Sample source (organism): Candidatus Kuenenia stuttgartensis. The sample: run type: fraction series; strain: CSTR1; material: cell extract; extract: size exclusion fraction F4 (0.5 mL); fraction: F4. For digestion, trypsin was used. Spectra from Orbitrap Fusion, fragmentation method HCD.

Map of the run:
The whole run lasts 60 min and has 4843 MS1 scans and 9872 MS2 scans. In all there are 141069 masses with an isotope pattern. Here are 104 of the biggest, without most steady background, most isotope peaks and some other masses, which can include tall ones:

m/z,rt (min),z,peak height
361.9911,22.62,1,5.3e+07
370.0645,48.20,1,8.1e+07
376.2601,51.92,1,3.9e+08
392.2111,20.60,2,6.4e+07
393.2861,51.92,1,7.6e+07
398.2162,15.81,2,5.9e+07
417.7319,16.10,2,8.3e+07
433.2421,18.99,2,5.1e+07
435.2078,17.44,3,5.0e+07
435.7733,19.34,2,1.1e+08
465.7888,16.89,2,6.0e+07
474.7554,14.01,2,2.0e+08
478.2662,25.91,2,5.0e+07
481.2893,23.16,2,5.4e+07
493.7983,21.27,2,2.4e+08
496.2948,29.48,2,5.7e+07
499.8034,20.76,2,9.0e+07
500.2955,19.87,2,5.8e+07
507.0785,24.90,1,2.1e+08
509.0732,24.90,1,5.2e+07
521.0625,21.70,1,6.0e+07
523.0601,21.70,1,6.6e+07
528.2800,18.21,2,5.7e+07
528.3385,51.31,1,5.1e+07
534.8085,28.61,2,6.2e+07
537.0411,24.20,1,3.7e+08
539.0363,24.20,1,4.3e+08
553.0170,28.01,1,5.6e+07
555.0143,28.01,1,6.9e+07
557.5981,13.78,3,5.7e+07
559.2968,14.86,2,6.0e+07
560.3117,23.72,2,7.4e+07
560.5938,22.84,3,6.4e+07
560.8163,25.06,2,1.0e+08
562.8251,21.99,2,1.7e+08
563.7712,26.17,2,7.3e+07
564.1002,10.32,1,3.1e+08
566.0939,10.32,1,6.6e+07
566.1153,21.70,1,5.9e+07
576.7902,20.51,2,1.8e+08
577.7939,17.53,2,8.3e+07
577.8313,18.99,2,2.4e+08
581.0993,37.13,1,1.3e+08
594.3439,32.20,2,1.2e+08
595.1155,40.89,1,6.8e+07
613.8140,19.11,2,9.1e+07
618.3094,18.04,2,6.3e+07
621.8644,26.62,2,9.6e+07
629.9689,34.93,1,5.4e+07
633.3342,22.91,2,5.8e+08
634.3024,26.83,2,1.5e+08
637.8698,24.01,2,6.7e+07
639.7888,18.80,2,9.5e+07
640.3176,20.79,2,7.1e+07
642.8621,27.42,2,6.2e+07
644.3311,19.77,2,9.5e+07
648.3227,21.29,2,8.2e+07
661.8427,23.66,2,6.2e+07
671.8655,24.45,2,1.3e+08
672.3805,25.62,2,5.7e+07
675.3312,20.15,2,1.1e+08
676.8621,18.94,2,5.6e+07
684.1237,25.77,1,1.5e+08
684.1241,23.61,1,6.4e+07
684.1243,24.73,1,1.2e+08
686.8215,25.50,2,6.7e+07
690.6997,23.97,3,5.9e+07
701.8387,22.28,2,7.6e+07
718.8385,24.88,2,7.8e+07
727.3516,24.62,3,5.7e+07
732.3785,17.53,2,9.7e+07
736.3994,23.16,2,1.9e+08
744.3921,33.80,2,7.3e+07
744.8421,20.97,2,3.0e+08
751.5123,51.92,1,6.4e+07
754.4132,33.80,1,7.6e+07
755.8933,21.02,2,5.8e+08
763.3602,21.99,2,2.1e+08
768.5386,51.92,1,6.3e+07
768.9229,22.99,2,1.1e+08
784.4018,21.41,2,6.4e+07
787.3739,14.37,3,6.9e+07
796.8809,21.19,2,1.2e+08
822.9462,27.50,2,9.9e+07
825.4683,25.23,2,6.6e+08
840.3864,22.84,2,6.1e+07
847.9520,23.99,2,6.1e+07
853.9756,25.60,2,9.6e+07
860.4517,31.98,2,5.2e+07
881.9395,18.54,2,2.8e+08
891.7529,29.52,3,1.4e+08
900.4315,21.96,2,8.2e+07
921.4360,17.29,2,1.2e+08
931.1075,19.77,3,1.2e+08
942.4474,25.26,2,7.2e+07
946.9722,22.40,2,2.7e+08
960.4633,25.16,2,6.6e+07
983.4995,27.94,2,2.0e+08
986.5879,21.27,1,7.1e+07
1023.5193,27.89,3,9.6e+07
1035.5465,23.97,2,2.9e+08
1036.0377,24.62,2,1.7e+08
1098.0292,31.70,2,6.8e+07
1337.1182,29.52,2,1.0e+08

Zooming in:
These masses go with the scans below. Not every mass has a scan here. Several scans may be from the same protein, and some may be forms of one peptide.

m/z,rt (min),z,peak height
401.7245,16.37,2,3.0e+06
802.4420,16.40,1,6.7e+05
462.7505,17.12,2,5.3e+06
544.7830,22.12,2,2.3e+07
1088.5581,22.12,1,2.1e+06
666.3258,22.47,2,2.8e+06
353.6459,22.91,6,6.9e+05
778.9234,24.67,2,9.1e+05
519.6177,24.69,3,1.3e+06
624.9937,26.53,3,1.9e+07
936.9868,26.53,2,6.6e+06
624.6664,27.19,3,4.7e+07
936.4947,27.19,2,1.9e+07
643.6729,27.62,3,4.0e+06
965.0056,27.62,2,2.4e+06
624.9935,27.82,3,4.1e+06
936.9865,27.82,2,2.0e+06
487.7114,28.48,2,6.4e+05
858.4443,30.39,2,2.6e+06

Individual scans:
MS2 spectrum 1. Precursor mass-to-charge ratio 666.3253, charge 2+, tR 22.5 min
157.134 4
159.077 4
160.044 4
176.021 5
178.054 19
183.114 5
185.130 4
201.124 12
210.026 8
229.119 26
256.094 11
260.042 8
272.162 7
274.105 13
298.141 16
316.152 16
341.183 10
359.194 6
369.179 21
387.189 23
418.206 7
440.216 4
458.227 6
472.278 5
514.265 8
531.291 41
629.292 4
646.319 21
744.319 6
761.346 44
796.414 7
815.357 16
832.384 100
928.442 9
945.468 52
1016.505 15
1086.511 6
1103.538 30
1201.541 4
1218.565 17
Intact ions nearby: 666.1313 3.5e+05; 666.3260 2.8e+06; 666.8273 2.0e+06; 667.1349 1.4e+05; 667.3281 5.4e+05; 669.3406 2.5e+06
Likeliest peptide: IDSALADDLREN [99%]
Source protein: Small ribosomal subunit protein uS9 (rpsI, Q1Q7L7, Kuenenia stuttgartiensis)
Fragment assignments:
* 418.206 = y3
* 531.291 = y4
* 646.319 = y5
* 761.346 = y6
* 832.384 = y7
* 945.468 = y8
* 1016.505 = y9
* 1103.538 = y10
* 1218.565 = y11
* 229.119 = b2
* 316.152 = b3
* 387.189 = b4
* 514.265 = y4-NH3
* 629.292 = y5-NH3
* 744.319 = y6-NH3
* 815.357 = y7-NH3
* 928.442 = y8-NH3
* 1086.511 = y10-NH3
* 1201.541 = y11-NH3
* 298.141 = b3-H2O
* 369.179 = b4-H2O
* 201.124 = a2
* 359.194 = a4
* 157.134 = int. AL-CO
* 159.077 = int. SA
* 185.130 = int. AL
* 256.094 = int. DSA-H2O
* 272.162 = int. SAL
* 274.105 = int. DSA

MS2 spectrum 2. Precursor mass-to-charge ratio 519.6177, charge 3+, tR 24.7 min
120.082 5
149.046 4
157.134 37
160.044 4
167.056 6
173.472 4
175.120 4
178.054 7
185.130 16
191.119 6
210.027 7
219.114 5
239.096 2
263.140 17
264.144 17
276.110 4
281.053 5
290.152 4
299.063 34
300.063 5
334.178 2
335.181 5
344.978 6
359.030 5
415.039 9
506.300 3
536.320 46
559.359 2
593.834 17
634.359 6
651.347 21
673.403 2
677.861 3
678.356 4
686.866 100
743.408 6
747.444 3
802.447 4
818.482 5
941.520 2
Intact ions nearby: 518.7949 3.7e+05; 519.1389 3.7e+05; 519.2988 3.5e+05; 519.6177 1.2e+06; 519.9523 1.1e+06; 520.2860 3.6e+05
Likeliest peptide: ALADDLRENGLLTR [99%]
Source protein: Small ribosomal subunit protein uS9 (rpsI, Q1Q7L7, Kuenenia stuttgartiensis)
Fragment assignments:
* 175.120 = y1
* 559.359 = y5
* 673.403 = y6
* 802.447 = y7
* 536.320 = y9^2
* 593.834 = y10^2
* 651.347 = y11^2
* 686.866 = y12^2
* 743.408 = y13^2
* 185.130 = b2
* 941.520 = y8-NH3
* 677.861 = y12-H2O^2
* 678.356 = y12-NH3^2
* 157.134 = a2

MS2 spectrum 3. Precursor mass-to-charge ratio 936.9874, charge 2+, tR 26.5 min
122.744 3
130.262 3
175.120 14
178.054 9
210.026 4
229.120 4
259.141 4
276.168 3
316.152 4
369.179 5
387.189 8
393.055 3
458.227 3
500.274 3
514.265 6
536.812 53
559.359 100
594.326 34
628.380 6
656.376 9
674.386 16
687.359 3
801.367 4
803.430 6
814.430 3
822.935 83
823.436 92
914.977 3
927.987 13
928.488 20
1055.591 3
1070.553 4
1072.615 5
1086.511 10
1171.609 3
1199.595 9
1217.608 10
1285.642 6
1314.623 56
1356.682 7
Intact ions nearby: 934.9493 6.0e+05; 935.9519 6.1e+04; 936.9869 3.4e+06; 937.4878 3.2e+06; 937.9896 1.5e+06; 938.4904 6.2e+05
Relative to scan 1, this peptide measures about 541.32 Da heavier. Shared peaks include that scan's b2, b3 and b4. Shifted by that mass: that scan's y4 to 1072.615 (y9 here).
Likeliest peptide: IDSALADDLREN[+0.9840]GLLTR [99%]
Source protein: Small ribosomal subunit protein uS9 (rpsI, Q1Q7L7, Kuenenia stuttgartiensis)
Fragment assignments:
* 175.120 = y1
* 276.168 = y2
* 559.359 = y5
* 674.386 = y6
* 803.430 = y7
* 1072.615 = y9
* 536.812 = y9^2
* 594.326 = y10^2
* 687.359 = y12^2
* 822.935 = y15^2
* 229.120 = b2
* 316.152 = b3
* 387.189 = b4
* 500.274 = b5
* 801.367 = b8
* 1070.553 = b10
* 1199.595 = b11
* 1314.623 = b12
* 259.141 = y2-NH3
* 656.376 = y6-H2O
* 1055.591 = y9-NH3
* 1285.642 = y11-NH3
* 1356.682 = y12-NH3
* 814.430 = y15-NH3^2
* 369.179 = b4-H2O
* 1171.609 = a11
* 927.987 = precursor-H2O^2
* 514.265 = int. DLRE
* 823.436 = y15^2 iso1
* 928.488 = precursor-H2O^2 iso1

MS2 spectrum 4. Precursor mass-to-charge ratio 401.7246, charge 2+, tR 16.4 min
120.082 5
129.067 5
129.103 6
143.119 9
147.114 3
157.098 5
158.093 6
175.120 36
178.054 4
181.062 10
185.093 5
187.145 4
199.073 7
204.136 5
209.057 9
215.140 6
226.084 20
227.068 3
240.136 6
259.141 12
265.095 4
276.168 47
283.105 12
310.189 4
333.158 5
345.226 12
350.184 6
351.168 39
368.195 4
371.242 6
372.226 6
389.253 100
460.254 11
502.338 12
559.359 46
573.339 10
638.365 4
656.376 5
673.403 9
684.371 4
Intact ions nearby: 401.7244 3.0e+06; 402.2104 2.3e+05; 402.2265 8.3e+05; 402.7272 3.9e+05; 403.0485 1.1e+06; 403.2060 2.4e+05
Relative to scan 2, the neutral mass is about 754.40 Da lighter. Shared peaks include scan 2's y1, y5 and y6.
Likeliest peptide: ENGLLTR [99%]
Source protein: Small ribosomal subunit protein uS9 (rpsI, Q1Q7L7, Kuenenia stuttgartiensis)
Fragment assignments:
* 175.120 = y1
* 276.168 = y2
* 389.253 = y3
* 502.338 = y4
* 559.359 = y5
* 673.403 = y6
* 158.093 = y1-NH3
* 259.141 = y2-NH3
* 371.242 = y3-H2O
* 372.226 = y3-NH3
* 656.376 = y6-NH3
* 226.084 = b2-H2O
* 227.068 = b2-NH3
* 283.105 = b3-H2O
* 187.145 = int. LT-CO
* 215.140 = int. LT

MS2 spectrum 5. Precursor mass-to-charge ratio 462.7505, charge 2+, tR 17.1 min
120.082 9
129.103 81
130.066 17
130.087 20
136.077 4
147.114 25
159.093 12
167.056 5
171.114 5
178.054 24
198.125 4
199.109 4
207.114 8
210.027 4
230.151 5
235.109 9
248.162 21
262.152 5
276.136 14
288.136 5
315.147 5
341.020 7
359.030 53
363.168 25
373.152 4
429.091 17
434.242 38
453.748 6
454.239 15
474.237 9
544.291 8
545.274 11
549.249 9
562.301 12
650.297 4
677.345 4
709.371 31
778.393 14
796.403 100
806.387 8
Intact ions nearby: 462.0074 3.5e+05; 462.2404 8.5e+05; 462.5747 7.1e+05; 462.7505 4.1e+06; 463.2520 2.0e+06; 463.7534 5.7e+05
Likeliest peptide: KSFQWTK [99%]
Source protein: Small ribosomal subunit protein uS9 (rpsI, Q1Q7L7, Kuenenia stuttgartiensis)
Fragment assignments:
* 147.114 = y1
* 248.162 = y2
* 434.242 = y3
* 562.301 = y4
* 709.371 = y5
* 796.403 = y6
* 677.345 = b5
* 778.393 = b6
* 129.103 = y1-H2O
* 130.087 = y1-NH3
* 230.151 = y2-H2O
* 544.291 = y4-H2O
* 545.274 = y4-NH3
* 198.125 = b2-H2O
* 199.109 = b2-NH3
* 474.237 = b4-NH3
* 453.748 = precursor-H2O^2
* 454.239 = precursor-NH3^2
* 207.114 = int. SF-CO
* 235.109 = int. SF
* 276.136 = int. FQ
* 288.136 = int. WT
* 315.147 = int. QW
* 363.168 = int. SFQ
* 549.249 = int. SFQW
* 120.082 = immonium F
* 159.093 = immonium W

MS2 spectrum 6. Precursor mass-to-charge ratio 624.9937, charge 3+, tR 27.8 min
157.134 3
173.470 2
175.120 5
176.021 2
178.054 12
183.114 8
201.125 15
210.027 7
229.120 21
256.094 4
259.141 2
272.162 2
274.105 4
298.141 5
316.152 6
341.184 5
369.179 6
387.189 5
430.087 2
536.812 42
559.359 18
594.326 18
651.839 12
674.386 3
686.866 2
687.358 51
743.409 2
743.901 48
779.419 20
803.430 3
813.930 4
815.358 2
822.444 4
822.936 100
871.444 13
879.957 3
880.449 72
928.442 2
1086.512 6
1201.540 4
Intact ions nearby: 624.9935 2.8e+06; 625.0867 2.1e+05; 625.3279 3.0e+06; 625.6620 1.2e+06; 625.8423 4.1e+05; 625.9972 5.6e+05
The same neutral mass as scan 3, in a different charge state. The peaks in common include that scan's y1, y5, y6, y7, y9^2, y10^2, y12^2 and y15^2.
Likeliest peptide: IDSALADDLREN[+0.9840]GLLTR [99%]
Source protein: Small ribosomal subunit protein uS9 (rpsI, Q1Q7L7, Kuenenia stuttgartiensis)
Fragment assignments:
* 175.120 = y1
* 559.359 = y5
* 674.386 = y6
* 803.430 = y7
* 536.812 = y9^2
* 594.326 = y10^2
* 651.839 = y11^2
* 687.358 = y12^2
* 743.901 = y13^2
* 779.419 = y14^2
* 822.936 = y15^2
* 880.449 = y16^2
* 229.120 = b2
* 316.152 = b3
* 387.189 = b4
* 259.141 = y2-NH3
* 813.930 = y15-H2O^2
* 871.444 = y16-H2O^2
* 298.141 = b3-H2O
* 369.179 = b4-H2O
* 201.125 = a2
* 256.094 = int. DSA-H2O
* 272.162 = int. SAL
* 274.105 = int. DSA

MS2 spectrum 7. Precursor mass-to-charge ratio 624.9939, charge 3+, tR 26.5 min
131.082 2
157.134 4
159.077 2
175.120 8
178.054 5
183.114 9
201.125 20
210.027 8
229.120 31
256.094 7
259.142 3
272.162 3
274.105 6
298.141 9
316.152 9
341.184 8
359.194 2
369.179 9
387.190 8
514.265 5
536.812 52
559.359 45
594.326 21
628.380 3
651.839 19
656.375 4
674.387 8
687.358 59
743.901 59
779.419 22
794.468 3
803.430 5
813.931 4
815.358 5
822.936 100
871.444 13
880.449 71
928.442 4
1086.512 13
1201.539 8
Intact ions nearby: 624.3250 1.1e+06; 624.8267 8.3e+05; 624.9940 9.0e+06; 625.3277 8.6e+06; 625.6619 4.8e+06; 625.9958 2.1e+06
Same neutral mass as scan 3, in a different charge state and at about the same time. Shared peaks include scan 3's y1, y5, y6, y7, y9^2, y10^2, y12^2 and y15^2.
Likeliest peptide: IDSALADDLREN[+0.9840]GLLTR [99%]
Source protein: Small ribosomal subunit protein uS9 (rpsI, Q1Q7L7, Kuenenia stuttgartiensis)
Fragment assignments:
* 175.120 = y1
* 559.359 = y5
* 674.387 = y6
* 803.430 = y7
* 536.812 = y9^2
* 594.326 = y10^2
* 651.839 = y11^2
* 687.358 = y12^2
* 743.901 = y13^2
* 779.419 = y14^2
* 822.936 = y15^2
* 880.449 = y16^2
* 229.120 = b2
* 316.152 = b3
* 387.190 = b4
* 259.142 = y2-NH3
* 656.375 = y6-H2O
* 813.931 = y15-H2O^2
* 871.444 = y16-H2O^2
* 298.141 = b3-H2O
* 369.179 = b4-H2O
* 201.125 = a2
* 359.194 = a4
* 131.082 = int. SA-CO
* 159.077 = int. SA
* 256.094 = int. DSA-H2O
* 272.162 = int. SAL
* 274.105 = int. DSA
* 514.265 = int. DLRE

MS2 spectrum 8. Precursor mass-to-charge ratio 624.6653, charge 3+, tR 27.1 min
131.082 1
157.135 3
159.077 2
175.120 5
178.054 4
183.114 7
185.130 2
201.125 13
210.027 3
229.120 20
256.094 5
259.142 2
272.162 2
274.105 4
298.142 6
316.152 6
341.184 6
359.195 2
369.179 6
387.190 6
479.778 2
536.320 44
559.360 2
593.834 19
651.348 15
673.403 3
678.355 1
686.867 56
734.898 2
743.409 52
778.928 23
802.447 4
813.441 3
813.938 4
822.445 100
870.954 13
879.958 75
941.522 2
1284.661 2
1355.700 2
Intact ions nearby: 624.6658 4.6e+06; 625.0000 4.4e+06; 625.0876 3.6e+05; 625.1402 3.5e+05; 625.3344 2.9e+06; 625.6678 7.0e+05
Against scan 6, the neutral mass is about 0.99 Da lighter. Shared peaks include scan 6's b2, b3, b4, y1 and y5. Moved by the same mass, divided by the ion's charge: that scan's y6 to 673.403, y7 to 802.447, y9^2 to 536.320, y10^2 to 593.834, y11^2 to 651.348.
Likeliest peptide: IDSALADDLRENGLLTR [99%]
Source protein: Small ribosomal subunit protein uS9 (rpsI, Q1Q7L7, Kuenenia stuttgartiensis)
Fragment assignments:
* 175.120 = y1
* 559.360 = y5
* 673.403 = y6
* 802.447 = y7
* 479.778 = y8^2
* 536.320 = y9^2
* 593.834 = y10^2
* 651.348 = y11^2
* 686.867 = y12^2
* 743.409 = y13^2
* 778.928 = y14^2
* 822.445 = y15^2
* 879.958 = y16^2
* 229.120 = b2
* 316.152 = b3
* 387.190 = b4
* 259.142 = y2-NH3
* 941.522 = y8-NH3
* 1284.661 = y11-NH3
* 1355.700 = y12-NH3
* 678.355 = y12-NH3^2
* 734.898 = y13-NH3^2
* 813.441 = y15-H2O^2
* 813.938 = y15-NH3^2
* 870.954 = y16-H2O^2
* 298.142 = b3-H2O
* 369.179 = b4-H2O
* 201.125 = a2
* 359.195 = a4
* 131.082 = int. SA-CO
* 157.135 = int. AL-CO
* 159.077 = int. SA
* 185.130 = int. AL
* 256.094 = int. DSA-H2O
* 272.162 = int. SAL
* 274.105 = int. DSA

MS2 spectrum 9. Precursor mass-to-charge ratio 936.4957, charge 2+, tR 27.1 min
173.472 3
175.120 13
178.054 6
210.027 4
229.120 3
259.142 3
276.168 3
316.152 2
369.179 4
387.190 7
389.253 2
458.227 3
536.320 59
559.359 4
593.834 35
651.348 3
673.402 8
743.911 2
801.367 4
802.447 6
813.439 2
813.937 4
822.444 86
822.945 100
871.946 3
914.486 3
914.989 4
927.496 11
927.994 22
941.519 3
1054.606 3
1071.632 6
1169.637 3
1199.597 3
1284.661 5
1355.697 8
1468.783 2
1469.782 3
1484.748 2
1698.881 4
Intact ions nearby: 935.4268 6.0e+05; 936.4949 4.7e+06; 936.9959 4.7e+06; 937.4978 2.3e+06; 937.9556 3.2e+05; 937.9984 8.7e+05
The same neutral mass as scan 8, at another charge and at about the same time. Shared peaks include scan 8's y1, y5, y6, y7, y9^2, y10^2, y11^2 and y15^2.
Likeliest peptide: IDSALADDLRENGLLTR [99%]
Source protein: Small ribosomal subunit protein uS9 (rpsI, Q1Q7L7, Kuenenia stuttgartiensis)
Fragment assignments:
* 175.120 = y1
* 276.168 = y2
* 389.253 = y3
* 559.359 = y5
* 673.402 = y6
* 802.447 = y7
* 1071.632 = y9
* 536.320 = y9^2
* 593.834 = y10^2
* 651.348 = y11^2
* 822.444 = y15^2
* 229.120 = b2
* 316.152 = b3
* 387.190 = b4
* 801.367 = b8
* 1199.597 = b11
* 259.142 = y2-NH3
* 941.519 = y8-NH3
* 1054.606 = y9-NH3
* 1169.637 = y10-NH3
* 1284.661 = y11-NH3
* 1355.697 = y12-NH3
* 1468.783 = y13-NH3
* 813.439 = y15-H2O^2
* 813.937 = y15-NH3^2
* 369.179 = b4-H2O
* 927.496 = precursor-H2O^2
* 927.994 = precursor-NH3^2
* 822.945 = y15^2 iso1
* 1469.782 = y13-NH3 iso1

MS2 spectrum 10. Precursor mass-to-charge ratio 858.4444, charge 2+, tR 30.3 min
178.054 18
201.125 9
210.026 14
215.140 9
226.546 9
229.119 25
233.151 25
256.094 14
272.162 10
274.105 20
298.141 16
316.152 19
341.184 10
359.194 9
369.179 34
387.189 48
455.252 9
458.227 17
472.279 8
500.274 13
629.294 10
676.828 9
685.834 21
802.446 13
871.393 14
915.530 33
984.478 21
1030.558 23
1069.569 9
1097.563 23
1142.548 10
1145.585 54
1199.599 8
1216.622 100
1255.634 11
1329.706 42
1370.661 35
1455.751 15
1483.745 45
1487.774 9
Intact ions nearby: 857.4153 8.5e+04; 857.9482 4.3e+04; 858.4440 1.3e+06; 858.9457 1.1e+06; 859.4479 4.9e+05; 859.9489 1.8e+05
Against scan 8, the neutral mass is about 156.10 Da lighter. Recurring here: scan 8's b2, b3 and b4.
Likeliest peptide: IDSALADDLRENGLLT [99%]
Source protein: Small ribosomal subunit protein uS9 (rpsI, Q1Q7L7, Kuenenia stuttgartiensis)
Fragment assignments:
* 233.151 = y2
* 802.446 = y7
* 915.530 = y8
* 1030.558 = y9
* 1145.585 = y10
* 1216.622 = y11
* 1329.706 = y12
* 1487.774 = y14
* 229.119 = b2
* 316.152 = b3
* 387.189 = b4
* 500.274 = b5
* 1199.599 = b11
* 1370.661 = b13
* 685.834 = b13^2
* 1483.745 = b14
* 215.140 = y2-H2O
* 298.141 = b3-H2O
* 369.179 = b4-H2O
* 676.828 = b13-H2O^2
* 201.125 = a2
* 359.194 = a4
* 472.279 = a5
* 1455.751 = a14
* 256.094 = int. DSA-H2O
* 272.162 = int. SAL
* 274.105 = int. DSA

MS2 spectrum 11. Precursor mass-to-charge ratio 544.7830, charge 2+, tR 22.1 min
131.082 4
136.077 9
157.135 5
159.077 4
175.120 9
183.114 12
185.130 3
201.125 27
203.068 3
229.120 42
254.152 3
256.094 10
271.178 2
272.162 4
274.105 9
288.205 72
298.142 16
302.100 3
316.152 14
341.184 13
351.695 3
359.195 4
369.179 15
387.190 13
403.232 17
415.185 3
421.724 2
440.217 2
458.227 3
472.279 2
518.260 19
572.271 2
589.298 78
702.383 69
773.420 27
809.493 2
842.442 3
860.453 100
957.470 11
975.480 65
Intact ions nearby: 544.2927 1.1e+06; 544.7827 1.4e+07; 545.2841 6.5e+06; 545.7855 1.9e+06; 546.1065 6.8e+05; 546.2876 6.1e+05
Against scan 1, the neutral mass is about 243.08 Da lighter. The peaks in common include scan 1's b2, b3 and b4. Shifted by that mass: scan 1's y3 to 175.120 (y1 here), y4 to 288.205 (y2 here), y5 to 403.232 (y3 here), y6 to 518.260 (y4 here), y7 to 589.298 (y5 here).
Likeliest peptide: IDSALADDLR [99%]
Source protein: Small ribosomal subunit protein uS9 (rpsI, Q1Q7L7, Kuenenia stuttgartiensis)
Fragment assignments:
* 175.120 = y1
* 288.205 = y2
* 403.232 = y3
* 518.260 = y4
* 589.298 = y5
* 702.383 = y6
* 351.695 = y6^2
* 773.420 = y7
* 860.453 = y8
* 975.480 = y9
* 229.120 = b2
* 316.152 = b3
* 387.190 = b4
* 271.178 = y2-NH3
* 572.271 = y5-NH3
* 842.442 = y8-H2O
* 421.724 = y8-H2O^2
* 957.470 = y9-H2O
* 298.142 = b3-H2O
* 369.179 = b4-H2O
* 201.125 = a2
* 359.195 = a4
* 131.082 = int. SA-CO
* 157.135 = int. AL-CO
* 159.077 = int. SA
* 185.130 = int. AL
* 203.068 = int. DS
* 254.152 = int. SAL-H2O
* 256.094 = int. DSA-H2O
* 272.162 = int. SAL
* 274.105 = int. DSA
* 302.100 = int. ADD
* 415.185 = int. LADD

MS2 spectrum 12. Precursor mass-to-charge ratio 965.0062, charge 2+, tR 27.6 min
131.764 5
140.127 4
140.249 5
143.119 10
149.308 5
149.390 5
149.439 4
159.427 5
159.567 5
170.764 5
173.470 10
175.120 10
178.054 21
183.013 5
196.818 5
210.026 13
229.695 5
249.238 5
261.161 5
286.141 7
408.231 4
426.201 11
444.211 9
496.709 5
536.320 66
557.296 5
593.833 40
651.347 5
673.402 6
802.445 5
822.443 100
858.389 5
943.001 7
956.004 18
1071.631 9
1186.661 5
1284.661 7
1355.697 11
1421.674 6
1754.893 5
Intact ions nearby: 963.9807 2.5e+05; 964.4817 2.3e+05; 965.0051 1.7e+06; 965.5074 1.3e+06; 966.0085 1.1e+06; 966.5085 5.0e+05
Relative to scan 9, the neutral mass is about 57.02 Da heavier. Recurring here: that scan's y1, y6, y7, y9, y9^2, y10^2, y11^2 and y15^2. Shifted by that mass: that scan's b2 to 286.141, b4 to 444.211, b8 to 858.389.
Likeliest peptide: [+57.0215]-IDSALADDLRENGLLTR [65%]; else ID[+57.0215]SALADDLRENGLLTR [5%]
Same sequence; the site is what is uncertain.
Source protein: Small ribosomal subunit protein uS9 (rpsI, Q1Q7L7, Kuenenia stuttgartiensis), if the peptide is right
Fragment assignments for the leading candidate:
* 175.120 = y1
* 673.402 = y6
* 802.445 = y7
* 1071.631 = y9
* 536.320 = y9^2
* 1186.661 = y10
* 593.833 = y10^2
* 651.347 = y11^2
* 822.443 = y15^2
* 286.141 = b2
* 444.211 = b4
* 557.296 = b5
* 858.389 = b8
* 1754.893 = b16
* 1284.661 = y11-NH3
* 1355.697 = y12-NH3
* 426.201 = b4-H2O
* 143.119 = a1
* 956.004 = precursor-H2O^2

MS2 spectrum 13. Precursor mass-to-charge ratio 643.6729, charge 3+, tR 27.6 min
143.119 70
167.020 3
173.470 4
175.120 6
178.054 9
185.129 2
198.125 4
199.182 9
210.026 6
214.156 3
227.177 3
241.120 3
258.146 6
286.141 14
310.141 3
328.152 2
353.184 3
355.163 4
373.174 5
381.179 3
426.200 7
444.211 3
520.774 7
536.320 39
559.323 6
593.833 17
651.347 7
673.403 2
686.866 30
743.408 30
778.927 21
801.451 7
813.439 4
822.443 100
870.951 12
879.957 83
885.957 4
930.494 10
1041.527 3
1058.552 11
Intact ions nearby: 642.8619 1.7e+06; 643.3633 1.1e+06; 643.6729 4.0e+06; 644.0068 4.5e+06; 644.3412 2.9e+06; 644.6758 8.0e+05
Compared with scan 9, the neutral mass is about 57.02 Da heavier. The peaks in common include that scan's y1, y6, y9^2, y10^2, y11^2 and y15^2. Moved by the same mass: that scan's b2 to 286.141, b3 to 373.174, b4 to 444.211.
Likeliest peptide: [+57.0215]-IDSALADDLRENGLLTR [80%]
Source protein: Small ribosomal subunit protein uS9 (rpsI, Q1Q7L7, Kuenenia stuttgartiensis), if the peptide is right
Fragment assignments:
* 175.120 = y1
* 673.403 = y6
* 536.320 = y9^2
* 593.833 = y10^2
* 651.347 = y11^2
* 686.866 = y12^2
* 743.408 = y13^2
* 778.927 = y14^2
* 822.443 = y15^2
* 879.957 = y16^2
* 286.141 = b2
* 373.174 = b3
* 444.211 = b4
* 813.439 = y15-H2O^2
* 870.951 = y16-H2O^2
* 355.163 = b3-H2O
* 426.200 = b4-H2O
* 143.119 = a1
* 258.146 = a2
* 185.129 = int. AL
* 199.182 = int. LL-CO
* 227.177 = int. LL

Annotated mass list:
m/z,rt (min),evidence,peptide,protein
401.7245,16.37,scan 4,ENGLLTR,rpsI
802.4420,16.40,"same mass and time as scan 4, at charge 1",ENGLLTR,rpsI
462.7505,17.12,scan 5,KSFQWTK,rpsI
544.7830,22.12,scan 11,IDSALADDLR,rpsI
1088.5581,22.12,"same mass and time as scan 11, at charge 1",IDSALADDLR,rpsI
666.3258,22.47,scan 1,IDSALADDLREN,rpsI
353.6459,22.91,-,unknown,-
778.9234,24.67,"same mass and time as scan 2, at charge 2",ALADDLRENGLLTR,rpsI
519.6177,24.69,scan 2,ALADDLRENGLLTR,rpsI
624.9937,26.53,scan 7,IDSALADDLREN[+0.9840]GLLTR,rpsI
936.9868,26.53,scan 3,IDSALADDLREN[+0.9840]GLLTR,rpsI
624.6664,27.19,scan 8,IDSALADDLRENGLLTR,rpsI
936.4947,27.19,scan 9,IDSALADDLRENGLLTR,rpsI
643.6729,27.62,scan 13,[+57.0215]-IDSALADDLRENGLLTR (uncertain),"rpsI, if the peptide is right"
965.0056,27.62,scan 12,[+57.0215]-IDSALADDLRENGLLTR (uncertain),"rpsI, if the peptide is right"
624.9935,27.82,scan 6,IDSALADDLREN[+0.9840]GLLTR,rpsI
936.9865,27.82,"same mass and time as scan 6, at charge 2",IDSALADDLREN[+0.9840]GLLTR,rpsI
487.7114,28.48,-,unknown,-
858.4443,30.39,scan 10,IDSALADDLRENGLLT,rpsI

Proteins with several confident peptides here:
- Scans 1, 2, 3, 4, 5, 6, 7, 8, 9, 10 and 11: 7 peptides of Small ribosomal subunit protein uS9 (rpsI, Q1Q7L7, Kuenenia stuttgartiensis). These scans cover residues 91-107 and 124-130 of its 131 residues. Scans 12 and 13 may belong here too.